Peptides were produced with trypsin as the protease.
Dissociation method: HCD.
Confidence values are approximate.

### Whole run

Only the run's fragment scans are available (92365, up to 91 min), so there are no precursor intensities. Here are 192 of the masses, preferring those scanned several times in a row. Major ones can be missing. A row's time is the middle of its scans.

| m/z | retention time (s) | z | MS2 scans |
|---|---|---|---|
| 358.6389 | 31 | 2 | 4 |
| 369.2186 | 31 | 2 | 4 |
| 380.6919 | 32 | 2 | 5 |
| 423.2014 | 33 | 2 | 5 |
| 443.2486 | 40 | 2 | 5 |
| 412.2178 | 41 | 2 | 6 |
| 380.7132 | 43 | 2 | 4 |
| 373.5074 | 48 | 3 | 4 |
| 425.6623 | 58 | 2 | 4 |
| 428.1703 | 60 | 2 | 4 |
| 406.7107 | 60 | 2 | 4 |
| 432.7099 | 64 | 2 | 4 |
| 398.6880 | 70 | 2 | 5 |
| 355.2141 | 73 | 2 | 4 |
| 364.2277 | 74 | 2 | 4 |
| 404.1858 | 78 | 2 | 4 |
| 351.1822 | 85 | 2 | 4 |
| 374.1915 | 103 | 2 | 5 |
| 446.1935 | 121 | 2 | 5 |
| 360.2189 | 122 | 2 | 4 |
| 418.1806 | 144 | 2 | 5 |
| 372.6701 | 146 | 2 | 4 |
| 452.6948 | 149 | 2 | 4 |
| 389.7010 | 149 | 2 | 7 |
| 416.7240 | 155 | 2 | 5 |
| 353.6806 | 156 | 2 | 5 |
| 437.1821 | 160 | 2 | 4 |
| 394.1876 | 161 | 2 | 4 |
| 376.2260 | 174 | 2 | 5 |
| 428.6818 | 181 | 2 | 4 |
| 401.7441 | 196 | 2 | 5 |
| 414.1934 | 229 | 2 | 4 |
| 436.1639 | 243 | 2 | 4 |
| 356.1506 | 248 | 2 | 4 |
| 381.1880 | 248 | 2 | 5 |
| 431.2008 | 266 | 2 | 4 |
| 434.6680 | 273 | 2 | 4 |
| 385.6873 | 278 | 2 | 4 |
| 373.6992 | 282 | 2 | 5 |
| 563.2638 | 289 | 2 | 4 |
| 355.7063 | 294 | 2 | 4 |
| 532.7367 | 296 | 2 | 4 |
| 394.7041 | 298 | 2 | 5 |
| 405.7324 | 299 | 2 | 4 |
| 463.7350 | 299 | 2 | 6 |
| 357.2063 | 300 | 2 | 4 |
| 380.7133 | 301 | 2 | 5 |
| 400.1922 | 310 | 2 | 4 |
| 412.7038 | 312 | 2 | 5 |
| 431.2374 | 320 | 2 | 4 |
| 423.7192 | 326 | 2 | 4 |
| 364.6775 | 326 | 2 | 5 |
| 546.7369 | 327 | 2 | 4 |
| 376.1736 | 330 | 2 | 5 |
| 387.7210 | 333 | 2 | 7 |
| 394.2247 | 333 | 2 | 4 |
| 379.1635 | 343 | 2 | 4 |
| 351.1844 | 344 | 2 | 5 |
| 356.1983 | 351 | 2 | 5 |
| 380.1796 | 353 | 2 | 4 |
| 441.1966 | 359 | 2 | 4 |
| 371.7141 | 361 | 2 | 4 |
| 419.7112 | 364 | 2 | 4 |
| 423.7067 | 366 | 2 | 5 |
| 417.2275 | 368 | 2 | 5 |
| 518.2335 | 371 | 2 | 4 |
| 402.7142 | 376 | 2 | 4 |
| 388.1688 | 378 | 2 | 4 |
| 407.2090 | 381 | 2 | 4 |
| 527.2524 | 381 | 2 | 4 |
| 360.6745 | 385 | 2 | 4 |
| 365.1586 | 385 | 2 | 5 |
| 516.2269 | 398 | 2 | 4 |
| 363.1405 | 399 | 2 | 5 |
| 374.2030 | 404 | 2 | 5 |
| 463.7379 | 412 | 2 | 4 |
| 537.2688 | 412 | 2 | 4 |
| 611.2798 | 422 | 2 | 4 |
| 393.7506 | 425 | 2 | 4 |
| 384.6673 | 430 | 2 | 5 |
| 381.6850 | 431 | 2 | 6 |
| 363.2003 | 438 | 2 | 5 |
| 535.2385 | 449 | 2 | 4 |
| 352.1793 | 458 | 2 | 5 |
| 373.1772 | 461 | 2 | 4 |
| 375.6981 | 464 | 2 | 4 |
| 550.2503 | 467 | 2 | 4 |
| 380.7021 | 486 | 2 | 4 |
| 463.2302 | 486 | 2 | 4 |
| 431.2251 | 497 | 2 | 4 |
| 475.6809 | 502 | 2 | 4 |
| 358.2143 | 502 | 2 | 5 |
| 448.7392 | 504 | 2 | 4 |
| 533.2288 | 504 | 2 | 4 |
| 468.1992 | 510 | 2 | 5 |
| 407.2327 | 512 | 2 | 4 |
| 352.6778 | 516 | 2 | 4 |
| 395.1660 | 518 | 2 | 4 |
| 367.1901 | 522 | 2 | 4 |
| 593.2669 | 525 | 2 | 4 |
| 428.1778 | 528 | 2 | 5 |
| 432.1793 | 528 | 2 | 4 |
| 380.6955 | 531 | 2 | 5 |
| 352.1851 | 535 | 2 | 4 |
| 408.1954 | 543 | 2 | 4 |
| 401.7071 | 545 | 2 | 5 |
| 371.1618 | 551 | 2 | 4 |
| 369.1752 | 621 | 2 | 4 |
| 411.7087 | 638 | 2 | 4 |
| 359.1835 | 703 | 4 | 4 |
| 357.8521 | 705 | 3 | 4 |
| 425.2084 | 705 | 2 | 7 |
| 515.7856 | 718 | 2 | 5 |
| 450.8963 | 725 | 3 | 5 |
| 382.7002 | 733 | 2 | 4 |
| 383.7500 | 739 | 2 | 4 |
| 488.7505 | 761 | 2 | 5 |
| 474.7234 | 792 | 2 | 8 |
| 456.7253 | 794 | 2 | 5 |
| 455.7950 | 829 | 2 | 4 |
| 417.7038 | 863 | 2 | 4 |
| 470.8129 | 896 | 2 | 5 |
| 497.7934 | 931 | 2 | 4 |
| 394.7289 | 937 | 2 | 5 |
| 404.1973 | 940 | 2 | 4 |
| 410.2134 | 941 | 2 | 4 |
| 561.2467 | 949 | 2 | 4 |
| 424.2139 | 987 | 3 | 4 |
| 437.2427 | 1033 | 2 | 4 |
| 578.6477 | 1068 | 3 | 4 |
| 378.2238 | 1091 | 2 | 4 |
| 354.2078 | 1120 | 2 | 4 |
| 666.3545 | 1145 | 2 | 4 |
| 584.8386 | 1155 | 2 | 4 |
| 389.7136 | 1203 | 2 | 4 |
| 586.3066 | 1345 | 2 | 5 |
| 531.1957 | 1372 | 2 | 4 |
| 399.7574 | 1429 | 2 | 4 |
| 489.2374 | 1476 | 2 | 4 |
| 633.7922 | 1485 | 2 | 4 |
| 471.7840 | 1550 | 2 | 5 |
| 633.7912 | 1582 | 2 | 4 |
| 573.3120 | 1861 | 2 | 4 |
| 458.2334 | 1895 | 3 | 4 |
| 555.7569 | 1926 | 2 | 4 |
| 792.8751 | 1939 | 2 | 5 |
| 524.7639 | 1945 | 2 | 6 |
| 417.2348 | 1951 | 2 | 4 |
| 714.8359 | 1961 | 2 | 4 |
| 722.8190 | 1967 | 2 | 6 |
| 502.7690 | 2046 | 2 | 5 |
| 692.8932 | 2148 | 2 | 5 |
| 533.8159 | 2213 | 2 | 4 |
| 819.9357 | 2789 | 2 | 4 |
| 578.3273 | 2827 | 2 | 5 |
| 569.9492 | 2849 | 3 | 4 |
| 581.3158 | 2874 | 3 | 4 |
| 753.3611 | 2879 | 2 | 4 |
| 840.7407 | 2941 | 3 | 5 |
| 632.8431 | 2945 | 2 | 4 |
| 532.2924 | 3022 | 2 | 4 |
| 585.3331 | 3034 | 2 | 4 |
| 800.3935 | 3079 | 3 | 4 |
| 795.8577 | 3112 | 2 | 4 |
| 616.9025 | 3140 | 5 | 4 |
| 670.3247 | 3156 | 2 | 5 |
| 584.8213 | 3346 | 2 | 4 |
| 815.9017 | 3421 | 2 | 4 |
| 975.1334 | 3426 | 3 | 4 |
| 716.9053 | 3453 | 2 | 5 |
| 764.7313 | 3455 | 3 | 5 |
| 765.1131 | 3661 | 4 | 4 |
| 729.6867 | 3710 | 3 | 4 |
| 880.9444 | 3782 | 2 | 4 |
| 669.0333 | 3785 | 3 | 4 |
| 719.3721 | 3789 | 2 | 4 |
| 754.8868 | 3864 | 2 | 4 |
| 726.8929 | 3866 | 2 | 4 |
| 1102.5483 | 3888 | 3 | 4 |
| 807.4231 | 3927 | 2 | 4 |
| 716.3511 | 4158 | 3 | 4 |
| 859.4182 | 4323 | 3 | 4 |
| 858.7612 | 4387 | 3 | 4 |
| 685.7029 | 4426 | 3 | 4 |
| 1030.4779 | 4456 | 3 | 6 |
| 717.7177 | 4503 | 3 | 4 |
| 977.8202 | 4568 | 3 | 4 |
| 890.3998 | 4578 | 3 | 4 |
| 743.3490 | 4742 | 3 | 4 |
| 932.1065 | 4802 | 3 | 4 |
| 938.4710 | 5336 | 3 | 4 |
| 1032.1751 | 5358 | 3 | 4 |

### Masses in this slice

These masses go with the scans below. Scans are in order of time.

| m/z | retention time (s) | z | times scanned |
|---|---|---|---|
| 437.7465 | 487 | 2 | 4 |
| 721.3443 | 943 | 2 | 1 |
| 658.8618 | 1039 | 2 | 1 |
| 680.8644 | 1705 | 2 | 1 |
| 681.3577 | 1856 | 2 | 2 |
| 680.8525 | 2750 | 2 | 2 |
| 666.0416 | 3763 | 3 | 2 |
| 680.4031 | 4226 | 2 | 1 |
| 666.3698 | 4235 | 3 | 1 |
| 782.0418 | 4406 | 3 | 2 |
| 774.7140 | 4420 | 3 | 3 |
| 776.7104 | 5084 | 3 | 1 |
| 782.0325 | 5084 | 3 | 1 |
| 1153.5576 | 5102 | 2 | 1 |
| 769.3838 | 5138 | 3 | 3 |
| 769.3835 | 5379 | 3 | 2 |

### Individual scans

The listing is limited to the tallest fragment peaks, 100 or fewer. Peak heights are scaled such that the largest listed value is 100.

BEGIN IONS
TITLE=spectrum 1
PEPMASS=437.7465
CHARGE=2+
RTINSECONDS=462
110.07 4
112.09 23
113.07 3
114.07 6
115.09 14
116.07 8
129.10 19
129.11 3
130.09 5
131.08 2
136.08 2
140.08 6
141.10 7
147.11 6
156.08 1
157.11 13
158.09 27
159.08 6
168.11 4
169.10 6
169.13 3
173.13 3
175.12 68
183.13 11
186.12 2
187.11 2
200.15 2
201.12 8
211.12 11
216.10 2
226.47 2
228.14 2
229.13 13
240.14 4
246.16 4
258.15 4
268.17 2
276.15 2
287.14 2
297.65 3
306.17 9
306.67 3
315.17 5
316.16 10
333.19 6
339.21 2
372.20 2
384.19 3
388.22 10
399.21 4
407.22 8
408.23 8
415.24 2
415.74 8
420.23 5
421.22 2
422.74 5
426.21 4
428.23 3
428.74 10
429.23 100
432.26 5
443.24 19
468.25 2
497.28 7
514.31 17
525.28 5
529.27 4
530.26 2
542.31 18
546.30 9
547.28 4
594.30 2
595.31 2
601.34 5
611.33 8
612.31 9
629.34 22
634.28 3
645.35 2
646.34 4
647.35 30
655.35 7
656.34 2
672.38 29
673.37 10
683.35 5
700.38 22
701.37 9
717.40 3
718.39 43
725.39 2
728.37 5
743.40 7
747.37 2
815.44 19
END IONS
Peak identities: y1 = 175.12, y2 = 246.16, y3 = 333.19, y4 = 432.26, y5 = 546.30, y6 = 647.35, y7 = 718.39, b2 = 228.14, b4 = 443.24, b5 = 542.31, b6 = 629.34, b6²⁺ = 315.17, b7 = 700.38, y1-H2O = 157.11, y1-NH3 = 158.09, y2-NH3 = 229.13, y3-NH3 = 316.16, y5-NH3 = 529.27, b2-NH3 = 211.12, b4-NH3 = 426.21, b5-NH3 = 525.28, b6-H2O = 611.33, b6-NH3 = 612.31, b6-H2O²⁺ = 306.17, b7-NH3 = 683.35, a1 = 129.11, a2 = 200.15, a5 = 514.31, a6 = 601.34, a7 = 672.38, precursor-H2O²⁺ = 428.74, precursor-NH3²⁺ = 429.23, int. SA-CO = 131.08, int. SA = 159.08, int. VS-H2O = 169.10, int. VS = 187.11, int. TN = 216.10, int. VSA-H2O = 240.14, int. VSA = 258.15, int. ATN = 287.14, immonium R-NH3 = 112.09
Leading candidate: RATNVSAR (very high)

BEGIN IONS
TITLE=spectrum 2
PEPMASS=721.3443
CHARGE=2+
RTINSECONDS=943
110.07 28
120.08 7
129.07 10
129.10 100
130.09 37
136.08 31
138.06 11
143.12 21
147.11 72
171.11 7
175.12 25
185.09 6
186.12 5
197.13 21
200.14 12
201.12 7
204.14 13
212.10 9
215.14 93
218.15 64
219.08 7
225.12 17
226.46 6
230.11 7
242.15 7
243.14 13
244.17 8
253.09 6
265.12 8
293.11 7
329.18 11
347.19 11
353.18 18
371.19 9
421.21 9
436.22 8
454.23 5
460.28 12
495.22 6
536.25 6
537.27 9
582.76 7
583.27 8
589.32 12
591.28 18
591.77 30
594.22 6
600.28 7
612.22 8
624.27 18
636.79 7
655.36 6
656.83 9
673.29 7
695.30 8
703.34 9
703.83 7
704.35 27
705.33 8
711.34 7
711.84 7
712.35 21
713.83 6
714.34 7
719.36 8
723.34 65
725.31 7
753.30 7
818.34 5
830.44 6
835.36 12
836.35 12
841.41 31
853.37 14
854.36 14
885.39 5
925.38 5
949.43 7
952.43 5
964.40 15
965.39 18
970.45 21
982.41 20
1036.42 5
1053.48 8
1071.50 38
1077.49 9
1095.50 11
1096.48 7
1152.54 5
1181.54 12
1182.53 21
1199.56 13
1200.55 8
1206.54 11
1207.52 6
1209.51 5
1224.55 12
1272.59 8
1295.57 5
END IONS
Peak identities: y1 = 147.11, y2 = 218.15, y3 = 347.19, y4 = 460.28, y5 = 589.32, y6 = 704.35, y7 = 841.41, y7²⁺ = 421.21, y8 = 970.45, y9 = 1071.50, y9²⁺ = 536.25, y10 = 1199.56, y10²⁺ = 600.28, y11²⁺ = 656.83, b2 = 243.14, b3 = 371.19, b7 = 853.37, b8 = 982.41, b9 = 1095.50, b10 = 1224.55, b11 = 1295.57, y1-H2O = 129.10, y1-NH3 = 130.09, y2-H2O = 200.14, y2-NH3 = 201.12, y3-H2O = 329.18, y9-H2O = 1053.48, y10-H2O = 1181.54, y10-NH3 = 1182.53, y10-H2O²⁺ = 591.28, y10-NH3²⁺ = 591.77, b2-H2O = 225.12, b3-H2O = 353.18, b4-H2O = 454.23, b5-H2O = 583.27, b7-H2O = 835.36, b7-NH3 = 836.35, b8-H2O = 964.40, b8-NH3 = 965.39, b9-H2O = 1077.49, b10-H2O = 1206.54, b10-NH3 = 1207.52, a2 = 215.14, precursor-H2O²⁺ = 712.35, int. QT-H2O = 212.10, int. QT = 230.11, int. IQ = 242.15, int. HD = 253.09, int. HDEL = 495.22, immonium H = 110.07
Leading candidate: EIQTEHDELEAK (very high)

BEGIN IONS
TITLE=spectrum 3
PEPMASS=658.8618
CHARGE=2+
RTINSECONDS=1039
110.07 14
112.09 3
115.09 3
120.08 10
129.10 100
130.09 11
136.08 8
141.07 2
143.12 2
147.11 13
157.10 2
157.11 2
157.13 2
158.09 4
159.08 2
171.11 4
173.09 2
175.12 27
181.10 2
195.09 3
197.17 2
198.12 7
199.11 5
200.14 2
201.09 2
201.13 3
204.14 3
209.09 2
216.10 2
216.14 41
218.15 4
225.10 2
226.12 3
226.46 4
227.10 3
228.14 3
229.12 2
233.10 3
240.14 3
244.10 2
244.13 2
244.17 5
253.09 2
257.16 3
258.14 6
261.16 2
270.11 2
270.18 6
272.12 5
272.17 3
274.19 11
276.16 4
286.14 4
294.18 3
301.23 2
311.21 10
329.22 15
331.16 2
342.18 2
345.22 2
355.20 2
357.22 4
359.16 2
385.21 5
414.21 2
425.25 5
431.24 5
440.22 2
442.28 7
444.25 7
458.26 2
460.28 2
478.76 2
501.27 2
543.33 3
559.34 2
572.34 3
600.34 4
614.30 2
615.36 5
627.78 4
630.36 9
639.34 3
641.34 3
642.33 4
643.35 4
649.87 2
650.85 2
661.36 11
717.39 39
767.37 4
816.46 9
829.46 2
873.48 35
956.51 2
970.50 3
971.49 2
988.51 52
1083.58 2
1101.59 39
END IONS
Peak identities: y1 = 175.12, y2 = 274.19, y4 = 442.28, y5 = 543.33, y6 = 630.36, y7 = 717.39, y8 = 816.46, y9 = 873.48, y10 = 988.51, y11 = 1101.59, y12²⁺ = 615.36, b2 = 216.14, b3 = 329.22, b4 = 444.25, b5 = 501.27, b6 = 600.34, y1-H2O = 157.11, y1-NH3 = 158.09, y2-NH3 = 257.16, y4-NH3 = 425.25, y10-H2O = 970.50, y10-NH3 = 971.49, y11-H2O = 1083.58, b2-H2O = 198.12, b2-NH3 = 199.11, b3-H2O = 311.21, a3 = 301.23, a6 = 572.34, precursor-H2O²⁺ = 649.87, int. GV-CO = 129.10, int. AV-CO = 143.12, int. GV = 157.10, int. AV = 171.11, int. ID-CO = 201.13, int. ID = 229.12, int. DGV = 272.12, int. IDG = 286.14, int. GVSS = 331.16, int. KID = 357.22, int. IDGV = 385.21, immonium R-NH3 = 112.09
Leading candidate: SKIDGVSSTPAVR (very high)

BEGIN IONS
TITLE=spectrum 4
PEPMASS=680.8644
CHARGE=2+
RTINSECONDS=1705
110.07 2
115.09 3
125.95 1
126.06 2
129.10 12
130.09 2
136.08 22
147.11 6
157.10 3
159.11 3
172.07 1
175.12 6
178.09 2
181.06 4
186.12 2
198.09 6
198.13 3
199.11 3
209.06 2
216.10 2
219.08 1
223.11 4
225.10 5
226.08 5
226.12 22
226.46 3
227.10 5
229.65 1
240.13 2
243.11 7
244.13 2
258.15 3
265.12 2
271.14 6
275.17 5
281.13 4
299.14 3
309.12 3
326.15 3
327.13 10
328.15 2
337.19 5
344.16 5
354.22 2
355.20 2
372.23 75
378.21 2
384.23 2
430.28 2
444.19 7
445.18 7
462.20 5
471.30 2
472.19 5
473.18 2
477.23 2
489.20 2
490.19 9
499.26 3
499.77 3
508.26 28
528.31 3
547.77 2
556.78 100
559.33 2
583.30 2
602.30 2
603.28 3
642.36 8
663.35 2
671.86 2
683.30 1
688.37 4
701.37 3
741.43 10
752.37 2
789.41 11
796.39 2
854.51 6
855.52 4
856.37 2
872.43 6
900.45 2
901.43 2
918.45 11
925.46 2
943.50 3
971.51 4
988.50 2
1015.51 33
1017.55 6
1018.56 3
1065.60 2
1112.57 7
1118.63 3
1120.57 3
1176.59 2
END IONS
Peak identities: y1 = 147.11, y2 = 275.17, y3 = 372.23, y4 = 471.30, y5 = 528.31, y6 = 642.36, y7 = 741.43, y8 = 854.51, y10 = 1118.63, b2 = 243.11, b3 = 344.16, y1-H2O = 129.10, y1-NH3 = 130.09, y2-NH3 = 258.15, y3-H2O = 354.22, y3-NH3 = 355.20, b2-H2O = 225.10, b2-NH3 = 226.08, b3-H2O = 326.15, b3-NH3 = 327.13, b4-NH3 = 490.19, b5-H2O = 602.30, b5-NH3 = 603.28, b8-H2O = 872.43, b9-H2O = 971.51, precursor-H2O²⁺ = 671.86, int. VNG = 271.14, int. TYL = 378.21, int. LVNG = 384.23, immonium Y = 136.08
Leading candidate: QNTYLVNGVPQK (very high)
Further peaks fit a co-eluting peptide: YSPPETEEIAAR [z=2] - y1 = 175.12, y4 = 430.28, y6 = 688.37, y7 = 789.41, y8 = 918.45, y9 = 1015.51

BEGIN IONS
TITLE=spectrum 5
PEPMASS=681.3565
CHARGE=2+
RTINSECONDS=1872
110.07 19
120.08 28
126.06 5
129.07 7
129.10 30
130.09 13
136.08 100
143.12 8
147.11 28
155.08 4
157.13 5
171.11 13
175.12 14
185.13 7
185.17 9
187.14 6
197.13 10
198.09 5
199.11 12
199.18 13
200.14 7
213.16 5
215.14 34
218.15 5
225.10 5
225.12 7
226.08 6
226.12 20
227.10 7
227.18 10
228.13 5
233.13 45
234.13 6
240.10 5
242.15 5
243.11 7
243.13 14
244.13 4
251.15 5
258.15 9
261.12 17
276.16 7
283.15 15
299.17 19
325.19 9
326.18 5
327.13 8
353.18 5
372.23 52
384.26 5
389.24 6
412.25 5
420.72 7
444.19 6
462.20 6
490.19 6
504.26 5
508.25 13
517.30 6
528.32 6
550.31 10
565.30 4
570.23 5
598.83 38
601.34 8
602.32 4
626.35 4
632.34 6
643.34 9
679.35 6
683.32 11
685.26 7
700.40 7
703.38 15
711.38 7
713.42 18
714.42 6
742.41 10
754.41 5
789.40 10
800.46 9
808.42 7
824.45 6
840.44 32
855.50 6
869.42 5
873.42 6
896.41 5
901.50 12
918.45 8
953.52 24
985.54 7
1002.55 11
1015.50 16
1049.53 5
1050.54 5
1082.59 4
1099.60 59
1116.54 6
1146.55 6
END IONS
Relative to scan 4, the neutral mass is about 0.98 Da heavier. Recurring here: scan 4's b2, y1, y3 and y5. Shifted by that mass: that scan's y6 to 643.34, y7 to 742.41, y8 to 855.50.
Peak identities: y1 = 147.11, y3 = 372.23, y5 = 528.32, y6 = 643.34, y7 = 742.41, y8 = 855.50, b2 = 243.11, y1-H2O = 129.10, y1-NH3 = 130.09, y2-NH3 = 258.15, b2-H2O = 225.10, b2-NH3 = 226.08, b3-NH3 = 327.13, b4-NH3 = 490.19, b8-H2O = 873.42, int. VPQ = 325.19, immonium Y = 136.08
Leading candidate: QNTYLVN[Deamidated]GVPQK (very high)

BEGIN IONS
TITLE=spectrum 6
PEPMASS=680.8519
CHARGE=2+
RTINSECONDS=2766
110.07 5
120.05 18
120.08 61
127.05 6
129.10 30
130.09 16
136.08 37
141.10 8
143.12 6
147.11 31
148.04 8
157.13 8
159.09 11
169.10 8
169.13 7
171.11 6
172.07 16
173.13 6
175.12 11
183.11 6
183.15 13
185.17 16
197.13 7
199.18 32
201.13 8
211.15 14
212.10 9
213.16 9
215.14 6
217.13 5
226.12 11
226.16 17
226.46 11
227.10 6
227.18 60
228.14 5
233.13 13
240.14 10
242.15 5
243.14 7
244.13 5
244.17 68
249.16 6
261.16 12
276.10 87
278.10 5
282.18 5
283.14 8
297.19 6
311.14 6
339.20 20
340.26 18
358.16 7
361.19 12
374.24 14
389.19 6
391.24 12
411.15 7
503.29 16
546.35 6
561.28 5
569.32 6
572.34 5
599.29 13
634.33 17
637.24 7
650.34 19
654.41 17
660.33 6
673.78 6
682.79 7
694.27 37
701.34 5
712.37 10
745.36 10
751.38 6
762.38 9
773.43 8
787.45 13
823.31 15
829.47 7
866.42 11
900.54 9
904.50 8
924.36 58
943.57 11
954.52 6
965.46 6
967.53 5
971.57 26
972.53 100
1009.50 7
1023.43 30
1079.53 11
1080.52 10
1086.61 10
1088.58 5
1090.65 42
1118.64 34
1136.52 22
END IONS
Peak identities: y1 = 147.11, y3 = 261.16, y4 = 374.24, y5 = 503.29, y6 = 634.33, y7 = 762.38, y9 = 972.53, b3 = 276.10, b4 = 389.19, y1-H2O = 129.10, y1-NH3 = 130.09, y3-NH3 = 244.13, y7-NH3 = 745.36, y9-H2O = 954.52, b3-CH4SO = 212.10, a4 = 361.19, int. LGG = 228.14, int. PLQ = 339.20, int. PLQME = 599.29, int. PLQMEL = 712.37
Leading candidate: AGM[Oxidation]IPLQMELGGK (very high)

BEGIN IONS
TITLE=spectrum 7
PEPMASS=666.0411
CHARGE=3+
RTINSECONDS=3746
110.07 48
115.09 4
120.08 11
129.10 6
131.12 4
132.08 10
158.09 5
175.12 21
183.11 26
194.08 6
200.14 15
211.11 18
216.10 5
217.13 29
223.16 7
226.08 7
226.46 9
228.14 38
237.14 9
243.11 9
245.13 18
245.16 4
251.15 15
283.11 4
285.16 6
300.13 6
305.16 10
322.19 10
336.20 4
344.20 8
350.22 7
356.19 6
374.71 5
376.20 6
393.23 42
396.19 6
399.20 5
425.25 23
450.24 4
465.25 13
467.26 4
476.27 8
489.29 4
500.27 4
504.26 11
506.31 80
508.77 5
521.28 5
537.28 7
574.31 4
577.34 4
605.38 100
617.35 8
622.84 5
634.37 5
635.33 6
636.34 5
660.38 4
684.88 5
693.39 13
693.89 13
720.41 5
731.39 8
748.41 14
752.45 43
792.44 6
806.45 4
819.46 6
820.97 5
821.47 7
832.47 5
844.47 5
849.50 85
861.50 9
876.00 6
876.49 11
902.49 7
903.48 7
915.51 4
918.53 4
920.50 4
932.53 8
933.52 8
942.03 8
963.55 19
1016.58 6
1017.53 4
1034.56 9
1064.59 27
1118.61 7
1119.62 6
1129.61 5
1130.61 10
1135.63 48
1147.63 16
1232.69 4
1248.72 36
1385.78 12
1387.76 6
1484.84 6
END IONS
Peak identities: y1 = 175.12, y2 = 322.19, y3 = 393.23, y4 = 506.31, y5 = 605.38, y6 = 752.45, y7 = 849.50, y7²⁺ = 425.25, y8 = 963.55, y9 = 1064.59, y10 = 1135.63, y11 = 1248.72, y12 = 1385.78, y12²⁺ = 693.39, y13 = 1484.84, y15²⁺ = 820.97, y17²⁺ = 942.03, b2 = 228.14, b3 = 356.19, b7 = 748.41, b7²⁺ = 374.71, b8 = 861.50, b9 = 932.53, b11 = 1147.63, b11²⁺ = 574.31, y1-NH3 = 158.09, y2-NH3 = 305.16, y3-NH3 = 376.20, y4-NH3 = 489.29, y7-NH3 = 832.47, y10-NH3 = 1118.61, y12-NH3²⁺ = 684.88, y16-H2O²⁺ = 876.00, y16-NH3²⁺ = 876.49, b2-NH3 = 211.11, b4-NH3 = 396.19, b7-NH3 = 731.39, b8-NH3 = 844.47, b9-NH3 = 915.51, b11-H2O = 1129.61, b11-NH3 = 1130.61, b17-H2O²⁺ = 902.49, a2 = 200.14, a7 = 720.41, a11 = 1119.62, int. TN = 216.10, int. PF-CO = 217.13, int. HL-CO = 223.16, int. VH = 237.14, int. NQ = 243.11, int. PF = 245.13, int. HL = 251.15, int. QGV = 285.16, int. NQG = 300.13, int. VVH = 336.20, int. PFV = 344.20, int. VHL = 350.22, int. NQGV = 399.20, immonium H = 110.07, immonium F = 120.08, y15²⁺+i = 821.47
Leading candidate: LNQGVVHLATNPFVLAFR (very high)

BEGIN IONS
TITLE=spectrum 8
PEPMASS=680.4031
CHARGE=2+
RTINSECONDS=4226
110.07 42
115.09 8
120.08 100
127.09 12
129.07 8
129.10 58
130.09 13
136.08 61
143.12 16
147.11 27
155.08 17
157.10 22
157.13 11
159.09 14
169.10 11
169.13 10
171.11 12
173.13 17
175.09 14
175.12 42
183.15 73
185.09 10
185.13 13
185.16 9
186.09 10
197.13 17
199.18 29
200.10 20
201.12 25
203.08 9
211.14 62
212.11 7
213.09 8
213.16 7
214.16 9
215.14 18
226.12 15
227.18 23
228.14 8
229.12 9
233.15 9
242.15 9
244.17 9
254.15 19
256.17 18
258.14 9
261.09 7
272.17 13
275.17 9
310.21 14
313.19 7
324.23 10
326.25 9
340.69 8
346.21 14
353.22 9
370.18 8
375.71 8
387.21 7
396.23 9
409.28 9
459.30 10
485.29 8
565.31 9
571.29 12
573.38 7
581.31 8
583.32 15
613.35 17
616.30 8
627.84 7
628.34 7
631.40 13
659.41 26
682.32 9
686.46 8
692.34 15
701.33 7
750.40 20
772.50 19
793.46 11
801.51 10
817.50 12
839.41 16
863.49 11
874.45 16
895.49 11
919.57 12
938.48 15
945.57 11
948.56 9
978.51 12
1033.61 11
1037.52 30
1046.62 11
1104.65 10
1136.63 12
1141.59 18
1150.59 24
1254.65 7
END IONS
Peak identities: y1 = 147.11, y2 = 275.17, y3 = 346.21, y4 = 459.30, y6 = 659.41, y7 = 772.50, y8 = 919.57, y9 = 1033.61, y10 = 1104.65, b2 = 157.10, b3 = 256.17, y1-NH3 = 130.09, y2-NH3 = 258.14, b6-NH3 = 571.29, a2 = 129.10, int. GVA = 228.14, int. LAQ = 313.19, immonium F = 120.08
Leading candidate: VGVANFISLLAQK (very high)

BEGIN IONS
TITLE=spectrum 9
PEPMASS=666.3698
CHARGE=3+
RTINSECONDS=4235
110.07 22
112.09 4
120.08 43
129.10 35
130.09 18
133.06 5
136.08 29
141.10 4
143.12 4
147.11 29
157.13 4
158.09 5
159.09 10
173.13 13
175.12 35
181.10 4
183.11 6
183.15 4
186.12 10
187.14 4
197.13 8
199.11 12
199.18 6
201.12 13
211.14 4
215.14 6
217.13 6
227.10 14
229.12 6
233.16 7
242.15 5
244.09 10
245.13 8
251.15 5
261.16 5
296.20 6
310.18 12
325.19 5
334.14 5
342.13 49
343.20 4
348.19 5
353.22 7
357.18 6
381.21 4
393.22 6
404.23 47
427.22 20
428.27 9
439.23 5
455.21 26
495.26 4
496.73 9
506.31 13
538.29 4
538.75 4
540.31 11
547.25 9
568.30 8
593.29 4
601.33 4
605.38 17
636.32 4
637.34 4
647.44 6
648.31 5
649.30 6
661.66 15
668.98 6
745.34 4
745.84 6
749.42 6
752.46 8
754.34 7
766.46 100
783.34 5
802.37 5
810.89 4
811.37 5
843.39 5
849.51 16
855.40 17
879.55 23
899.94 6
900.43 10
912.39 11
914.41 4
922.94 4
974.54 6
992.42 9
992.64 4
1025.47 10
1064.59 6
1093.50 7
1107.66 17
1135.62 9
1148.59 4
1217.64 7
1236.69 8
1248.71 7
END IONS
Relative to scan 7, the neutral mass is about 0.99 Da heavier. The peaks in common include that scan's y3, y4, y5, y6, y7, y9, y10 and y11. Shifted by that mass: scan 7's b2 to 229.12, b3 to 357.18, b11 to 1148.59.
Peak identities: y1 = 175.12, y3 = 393.22, y4 = 506.31, y5 = 605.38, y6 = 752.46, y7 = 849.51, y9 = 1064.59, y10 = 1135.62, y11 = 1248.71, b2 = 229.12, b3 = 357.18, b11 = 1148.59, y1-NH3 = 158.09, b5-H2O = 495.26, a2 = 201.12, immonium H = 110.07, immonium R-NH3 = 112.09, immonium F = 120.08
Leading candidate: LN[Deamidated]QGVVHLATNPFVLAFR (very high)

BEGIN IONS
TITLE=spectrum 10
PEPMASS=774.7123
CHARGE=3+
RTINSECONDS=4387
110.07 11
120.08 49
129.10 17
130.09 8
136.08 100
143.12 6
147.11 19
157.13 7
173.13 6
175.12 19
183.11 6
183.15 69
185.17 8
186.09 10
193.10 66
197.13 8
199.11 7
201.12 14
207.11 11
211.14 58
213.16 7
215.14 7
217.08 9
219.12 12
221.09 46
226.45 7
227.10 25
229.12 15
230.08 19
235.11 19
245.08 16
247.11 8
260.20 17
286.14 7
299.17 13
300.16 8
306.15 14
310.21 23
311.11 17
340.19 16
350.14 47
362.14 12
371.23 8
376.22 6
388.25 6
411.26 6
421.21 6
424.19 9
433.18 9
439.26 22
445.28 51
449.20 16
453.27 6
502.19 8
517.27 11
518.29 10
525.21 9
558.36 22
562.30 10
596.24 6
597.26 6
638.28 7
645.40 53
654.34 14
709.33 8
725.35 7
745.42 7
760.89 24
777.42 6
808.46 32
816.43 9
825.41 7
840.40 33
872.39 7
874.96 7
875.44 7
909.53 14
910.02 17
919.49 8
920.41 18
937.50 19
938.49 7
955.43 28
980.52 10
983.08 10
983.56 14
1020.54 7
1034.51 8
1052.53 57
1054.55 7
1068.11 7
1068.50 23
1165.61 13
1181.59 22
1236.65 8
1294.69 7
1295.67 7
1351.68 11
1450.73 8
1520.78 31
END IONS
Peak identities: y1 = 147.11, y2 = 260.20, y3 = 388.25, y4 = 445.28, y5 = 558.36, y6 = 645.40, y7 = 808.46, y8 = 937.50, y9 = 1052.53, y10 = 1165.61, y11 = 1236.65, y12 = 1351.68, y13 = 1450.73, b2 = 221.09, b3 = 350.14, b4 = 449.20, b5 = 562.30, b6 = 725.35, b7 = 872.39, y1-H2O = 129.10, y1-NH3 = 130.09, y3-NH3 = 371.23, y8-H2O = 919.49, a2 = 193.10, a4 = 421.21, int. VDA = 286.14, int. IGQ = 299.17, int. DAI = 300.16, int. M[Oxidation]VD = 362.14, int. VLY = 376.22, int. LYM[Oxidation] = 424.19, int. M[Oxidation]VDA = 433.18, int. YM[Oxidation]VD = 525.21, immonium Y = 136.08
Leading candidate: GYEVLYM[Oxidation]VDAIDEYSIGQLK (very high)

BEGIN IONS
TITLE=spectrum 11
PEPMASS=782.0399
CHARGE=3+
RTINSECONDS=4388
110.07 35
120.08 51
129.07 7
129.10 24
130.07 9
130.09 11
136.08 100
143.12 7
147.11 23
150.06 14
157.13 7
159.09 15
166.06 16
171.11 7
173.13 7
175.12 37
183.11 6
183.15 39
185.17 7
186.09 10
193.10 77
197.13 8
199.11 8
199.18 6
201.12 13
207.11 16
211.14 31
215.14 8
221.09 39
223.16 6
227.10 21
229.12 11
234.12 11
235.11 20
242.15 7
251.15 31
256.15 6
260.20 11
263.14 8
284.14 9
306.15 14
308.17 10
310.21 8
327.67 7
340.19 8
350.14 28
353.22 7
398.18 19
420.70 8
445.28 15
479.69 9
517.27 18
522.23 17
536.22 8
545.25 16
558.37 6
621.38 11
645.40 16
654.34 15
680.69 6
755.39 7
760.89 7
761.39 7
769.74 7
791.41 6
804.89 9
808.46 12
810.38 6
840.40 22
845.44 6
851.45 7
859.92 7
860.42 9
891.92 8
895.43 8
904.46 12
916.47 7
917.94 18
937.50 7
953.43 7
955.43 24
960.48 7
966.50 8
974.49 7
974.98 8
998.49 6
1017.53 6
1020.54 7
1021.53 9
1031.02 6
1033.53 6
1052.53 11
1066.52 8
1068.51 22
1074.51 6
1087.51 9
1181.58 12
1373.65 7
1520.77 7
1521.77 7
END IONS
Relative to scan 10, this peptide measures about 21.98 Da heavier. The peaks in common include scan 10's b3, y1, y2, y4, y5, y6, y7 and y8. Shifted by that mass: scan 10's y9 to 1074.51.
Peak identities: y1 = 147.11, y2 = 260.20, y4 = 445.28, y5 = 558.37, y6 = 645.40, y7 = 808.46, y8 = 937.50, y9 = 1074.51, y15²⁺ = 891.92, b2 = 221.09, b3 = 350.14, y1-H2O = 129.10, y1-NH3 = 130.09, y15-CH4SO²⁺ = 859.92, a2 = 193.10, immonium Y = 136.08, y15-CH4SO²⁺+i = 860.42
Leading candidate: GYEVLYM[Oxidation]VDAIDEYSIGQLK and a sodium ion in place of a proton (+21.982 Da), position not fixed by the fragments (high)

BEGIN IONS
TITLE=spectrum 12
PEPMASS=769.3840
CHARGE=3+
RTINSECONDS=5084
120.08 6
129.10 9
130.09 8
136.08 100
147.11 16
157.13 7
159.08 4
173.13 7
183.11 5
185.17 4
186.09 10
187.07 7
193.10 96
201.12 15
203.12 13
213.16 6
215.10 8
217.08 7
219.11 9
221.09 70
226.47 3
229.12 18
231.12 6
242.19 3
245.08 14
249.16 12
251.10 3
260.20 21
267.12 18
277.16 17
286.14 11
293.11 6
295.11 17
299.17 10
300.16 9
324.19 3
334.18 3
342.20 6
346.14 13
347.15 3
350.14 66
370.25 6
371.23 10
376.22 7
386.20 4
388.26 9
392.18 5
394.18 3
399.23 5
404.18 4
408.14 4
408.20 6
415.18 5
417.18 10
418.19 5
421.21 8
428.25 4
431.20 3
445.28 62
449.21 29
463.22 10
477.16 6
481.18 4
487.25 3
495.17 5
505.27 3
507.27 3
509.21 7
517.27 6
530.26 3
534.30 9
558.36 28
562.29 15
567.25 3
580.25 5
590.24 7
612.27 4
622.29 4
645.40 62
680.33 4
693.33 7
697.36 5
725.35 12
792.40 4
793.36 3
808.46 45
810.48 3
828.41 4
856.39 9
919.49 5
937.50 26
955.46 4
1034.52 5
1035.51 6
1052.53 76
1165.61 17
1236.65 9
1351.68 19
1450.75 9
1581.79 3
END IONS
Compared with scan 10, the neutral mass is about 15.98 Da lighter. The peaks in common include scan 10's y6, y7, y8, y9, y10, y11, y12 and y13. Shifted by that mass: that scan's b7 to 856.39.
Peak identities: y1 = 147.11, y2 = 260.20, y3 = 388.26, y4 = 445.28, y5 = 558.36, y6 = 645.40, y7 = 808.46, y8 = 937.50, y9 = 1052.53, y10 = 1165.61, y11 = 1236.65, y12 = 1351.68, y13 = 1450.75, y14 = 1581.79, b2 = 221.09, b3 = 350.14, b4 = 449.21, b5 = 562.29, b6 = 725.35, b7 = 856.39, b8 = 955.46, y1-H2O = 129.10, y1-NH3 = 130.09, y2-H2O = 242.19, y3-H2O = 370.25, y3-NH3 = 371.23, y4-NH3 = 428.25, y8-H2O = 919.49, y9-H2O = 1034.52, b4-H2O = 431.20, a2 = 193.10, a4 = 421.21, a5 = 534.30, a6 = 697.36, int. DA-CO = 159.08, int. SI-CO = 173.13, int. SI-H2O = 183.11, int. VL-CO = 185.17, int. GQ = 186.09, int. DA = 187.07, int. SI = 201.12, int. MV-CO = 203.12, int. VL = 213.16, int. VD = 215.10, int. DE-CO = 217.08, int. EV = 229.12, int. MV = 231.12, int. DE = 245.08, int. LY-CO = 249.16, int. YS = 251.10, int. YM-CO = 267.12, int. LY = 277.16, int. VDA = 286.14, int. YE = 293.11, int. YM = 295.11, int. IGQ = 299.17, int. DAI = 300.16, int. EVL-H2O = 324.19, int. EVL = 342.20, int. MVD = 346.14, int. VLY = 376.22, int. SIGQ = 386.20, int. YEV = 392.18, int. YMV = 394.18, int. LYM = 408.20, int. DAID = 415.18, int. MVDA = 417.18, int. DEYS = 495.17, int. YEVL = 505.27, int. VLYM = 507.27, int. YMVD = 509.21, immonium Y = 136.08
Leading candidate: GYEVLYMVDAIDEYSIGQLK (very high)

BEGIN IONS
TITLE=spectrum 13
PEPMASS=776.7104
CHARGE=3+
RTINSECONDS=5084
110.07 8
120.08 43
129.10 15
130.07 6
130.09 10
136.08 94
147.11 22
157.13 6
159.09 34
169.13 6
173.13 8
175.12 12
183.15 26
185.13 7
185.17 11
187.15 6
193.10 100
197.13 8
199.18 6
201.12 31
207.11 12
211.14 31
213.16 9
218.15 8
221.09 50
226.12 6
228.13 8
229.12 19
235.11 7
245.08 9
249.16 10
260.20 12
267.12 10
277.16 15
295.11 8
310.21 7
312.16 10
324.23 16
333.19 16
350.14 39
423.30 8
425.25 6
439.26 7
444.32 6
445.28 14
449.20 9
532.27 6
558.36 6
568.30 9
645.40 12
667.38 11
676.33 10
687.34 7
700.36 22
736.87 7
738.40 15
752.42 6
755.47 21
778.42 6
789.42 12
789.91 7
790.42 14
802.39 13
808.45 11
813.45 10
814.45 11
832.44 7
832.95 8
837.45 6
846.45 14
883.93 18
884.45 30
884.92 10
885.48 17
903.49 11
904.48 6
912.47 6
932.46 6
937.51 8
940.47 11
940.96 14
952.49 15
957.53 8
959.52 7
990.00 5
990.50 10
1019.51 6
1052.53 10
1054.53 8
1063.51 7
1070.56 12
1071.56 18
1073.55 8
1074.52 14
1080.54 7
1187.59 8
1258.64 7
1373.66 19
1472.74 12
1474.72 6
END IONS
Compared with scan 11, this peptide measures about 15.99 Da lighter. Shared peaks include that scan's y1, y2, y4, y5, y6, y7, y8 and y9. Moved by the same mass, divided by the ion's charge: that scan's y15²⁺ to 883.93.
Peak identities: y1 = 147.11, y2 = 260.20, y4 = 445.28, y5 = 558.36, y6 = 645.40, y7 = 808.45, y8 = 937.51, y9 = 1074.52, y10 = 1187.59, y11 = 1258.64, y12 = 1373.66, y12²⁺ = 687.34, y13 = 1472.74, y13²⁺ = 736.87, y14²⁺ = 802.39, y15²⁺ = 883.93, y16²⁺ = 940.47, y17²⁺ = 990.00, y18²⁺ = 1054.53, b2 = 221.09, b3 = 350.14, b4 = 449.20, y1-H2O = 129.10, y1-NH3 = 130.09, a2 = 193.10, immonium Y = 136.08, y17²⁺+i = 990.50
Leading candidate: GYEVLYMVDAIDEYSIGQLK with a sodium ion in place of a proton (+21.982 Da) (unlocalised) (high)

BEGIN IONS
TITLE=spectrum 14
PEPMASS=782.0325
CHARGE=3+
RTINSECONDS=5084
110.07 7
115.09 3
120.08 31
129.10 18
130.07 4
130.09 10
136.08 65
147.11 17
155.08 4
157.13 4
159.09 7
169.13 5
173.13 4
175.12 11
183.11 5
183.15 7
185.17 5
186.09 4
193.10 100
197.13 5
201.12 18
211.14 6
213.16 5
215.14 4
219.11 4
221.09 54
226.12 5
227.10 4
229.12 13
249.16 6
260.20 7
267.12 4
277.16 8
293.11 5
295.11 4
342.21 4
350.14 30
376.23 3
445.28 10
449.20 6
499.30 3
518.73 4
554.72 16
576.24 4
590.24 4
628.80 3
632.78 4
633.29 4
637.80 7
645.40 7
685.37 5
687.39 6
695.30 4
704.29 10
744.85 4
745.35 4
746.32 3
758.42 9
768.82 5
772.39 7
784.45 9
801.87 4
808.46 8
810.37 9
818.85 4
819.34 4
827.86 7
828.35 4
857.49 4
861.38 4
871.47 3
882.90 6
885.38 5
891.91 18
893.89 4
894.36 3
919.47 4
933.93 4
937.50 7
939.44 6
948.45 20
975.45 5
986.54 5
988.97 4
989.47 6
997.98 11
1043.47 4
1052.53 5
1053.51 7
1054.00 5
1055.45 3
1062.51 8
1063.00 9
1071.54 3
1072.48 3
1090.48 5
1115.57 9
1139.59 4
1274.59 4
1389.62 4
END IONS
Peak identities: none
Leading candidate: unknown

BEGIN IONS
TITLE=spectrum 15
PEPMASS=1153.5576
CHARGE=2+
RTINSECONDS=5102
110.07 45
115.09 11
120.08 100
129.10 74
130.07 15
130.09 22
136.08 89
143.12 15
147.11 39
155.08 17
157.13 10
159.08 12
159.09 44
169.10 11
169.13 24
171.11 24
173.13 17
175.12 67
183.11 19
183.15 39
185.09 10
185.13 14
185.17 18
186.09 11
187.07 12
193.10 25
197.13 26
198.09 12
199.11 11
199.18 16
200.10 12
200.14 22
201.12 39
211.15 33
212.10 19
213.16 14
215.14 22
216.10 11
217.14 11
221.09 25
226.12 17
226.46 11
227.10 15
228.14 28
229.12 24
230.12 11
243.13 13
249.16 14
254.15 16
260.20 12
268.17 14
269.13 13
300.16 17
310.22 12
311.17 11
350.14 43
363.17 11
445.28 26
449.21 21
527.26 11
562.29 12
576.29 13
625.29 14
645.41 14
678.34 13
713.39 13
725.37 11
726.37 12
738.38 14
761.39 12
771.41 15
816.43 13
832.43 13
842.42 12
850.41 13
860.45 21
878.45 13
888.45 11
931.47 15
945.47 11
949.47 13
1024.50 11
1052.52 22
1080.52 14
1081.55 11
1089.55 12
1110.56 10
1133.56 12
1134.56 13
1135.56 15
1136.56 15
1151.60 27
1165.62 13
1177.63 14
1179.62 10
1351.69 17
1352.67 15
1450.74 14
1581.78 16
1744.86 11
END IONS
Same neutral mass as scan 12, in a different charge state and at about the same time. Shared peaks include that scan's y1, y2, y4, y9, y10, y12, y13 and y14.
Peak identities: y1 = 147.11, y2 = 260.20, y4 = 445.28, y9 = 1052.52, y10 = 1165.62, y12 = 1351.69, y13 = 1450.74, y14 = 1581.78, y15 = 1744.86, b2 = 221.09, b3 = 350.14, b4 = 449.21, b5 = 562.29, y1-H2O = 129.10, y1-NH3 = 130.09, a2 = 193.10, int. DAI = 300.16, immonium Y = 136.08
Leading candidate: GYEVLYMVDAIDEYSIGQLK (high)

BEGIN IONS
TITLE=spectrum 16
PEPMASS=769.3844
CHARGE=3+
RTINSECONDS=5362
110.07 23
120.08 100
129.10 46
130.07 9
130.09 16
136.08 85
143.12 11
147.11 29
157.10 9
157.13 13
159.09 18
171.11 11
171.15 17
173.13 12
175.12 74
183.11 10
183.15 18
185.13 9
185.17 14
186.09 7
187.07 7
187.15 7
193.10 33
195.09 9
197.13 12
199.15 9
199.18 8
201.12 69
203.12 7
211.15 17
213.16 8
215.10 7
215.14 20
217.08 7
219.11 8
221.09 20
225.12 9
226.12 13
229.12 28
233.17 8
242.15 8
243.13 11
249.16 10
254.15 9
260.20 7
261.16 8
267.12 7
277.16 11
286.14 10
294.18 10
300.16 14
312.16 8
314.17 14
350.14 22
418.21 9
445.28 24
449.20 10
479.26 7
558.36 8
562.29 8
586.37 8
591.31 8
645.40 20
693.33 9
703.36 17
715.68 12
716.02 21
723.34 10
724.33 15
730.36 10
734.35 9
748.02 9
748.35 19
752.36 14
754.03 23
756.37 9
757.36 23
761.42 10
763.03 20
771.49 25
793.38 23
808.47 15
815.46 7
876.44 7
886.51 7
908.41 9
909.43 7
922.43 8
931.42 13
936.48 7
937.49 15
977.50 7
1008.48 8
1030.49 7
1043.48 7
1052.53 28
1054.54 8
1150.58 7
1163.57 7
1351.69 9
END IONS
Same precursor as scan 12, but 5 min later. Recurring here: scan 12's y2, y4, y5, y6, y7, y8, y9 and y12.
Peak identities: y1 = 147.11, y2 = 260.20, y4 = 445.28, y5 = 558.36, y6 = 645.40, y7 = 808.47, y8 = 937.49, y9 = 1052.53, y12 = 1351.69, b2 = 221.09, b3 = 350.14, b4 = 449.20, b5 = 562.29, y1-H2O = 129.10, y1-NH3 = 130.09, a2 = 193.10, int. VDA = 286.14, int. DAI = 300.16, immonium Y = 136.08
Leading candidate: GYEVLYMVDAIDEYSIGQLK (high)

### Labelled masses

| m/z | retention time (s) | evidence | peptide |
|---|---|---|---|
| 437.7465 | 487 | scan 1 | RATNVSAR |
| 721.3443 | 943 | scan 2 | EIQTEHDELEAK |
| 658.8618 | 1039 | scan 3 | SKIDGVSSTPAVR |
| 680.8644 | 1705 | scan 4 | QNTYLVNGVPQK |
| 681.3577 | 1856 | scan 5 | QNTYLVN[Deamidated]GVPQK |
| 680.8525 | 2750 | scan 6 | AGM[Oxidation]IPLQMELGGK |
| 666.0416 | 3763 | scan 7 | LNQGVVHLATNPFVLAFR |
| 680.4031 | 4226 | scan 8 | VGVANFISLLAQK |
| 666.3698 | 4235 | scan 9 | LN[Deamidated]QGVVHLATNPFVLAFR |
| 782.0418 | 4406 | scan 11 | GYEVLYM[Oxidation]VDAIDEYSIGQLK and a sodium ion in place of a proton (+21.982 Da), position not fixed by the fragments |
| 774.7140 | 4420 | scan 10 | GYEVLYM[Oxidation]VDAIDEYSIGQLK |
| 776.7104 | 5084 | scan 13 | GYEVLYMVDAIDEYSIGQLK, carrying a sodium ion in place of a proton (+21.982 Da) at an undetermined site |
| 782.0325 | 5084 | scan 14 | unknown |
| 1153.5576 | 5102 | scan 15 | GYEVLYMVDAIDEYSIGQLK |
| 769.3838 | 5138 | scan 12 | GYEVLYMVDAIDEYSIGQLK |
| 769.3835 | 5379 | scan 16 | GYEVLYMVDAIDEYSIGQLK |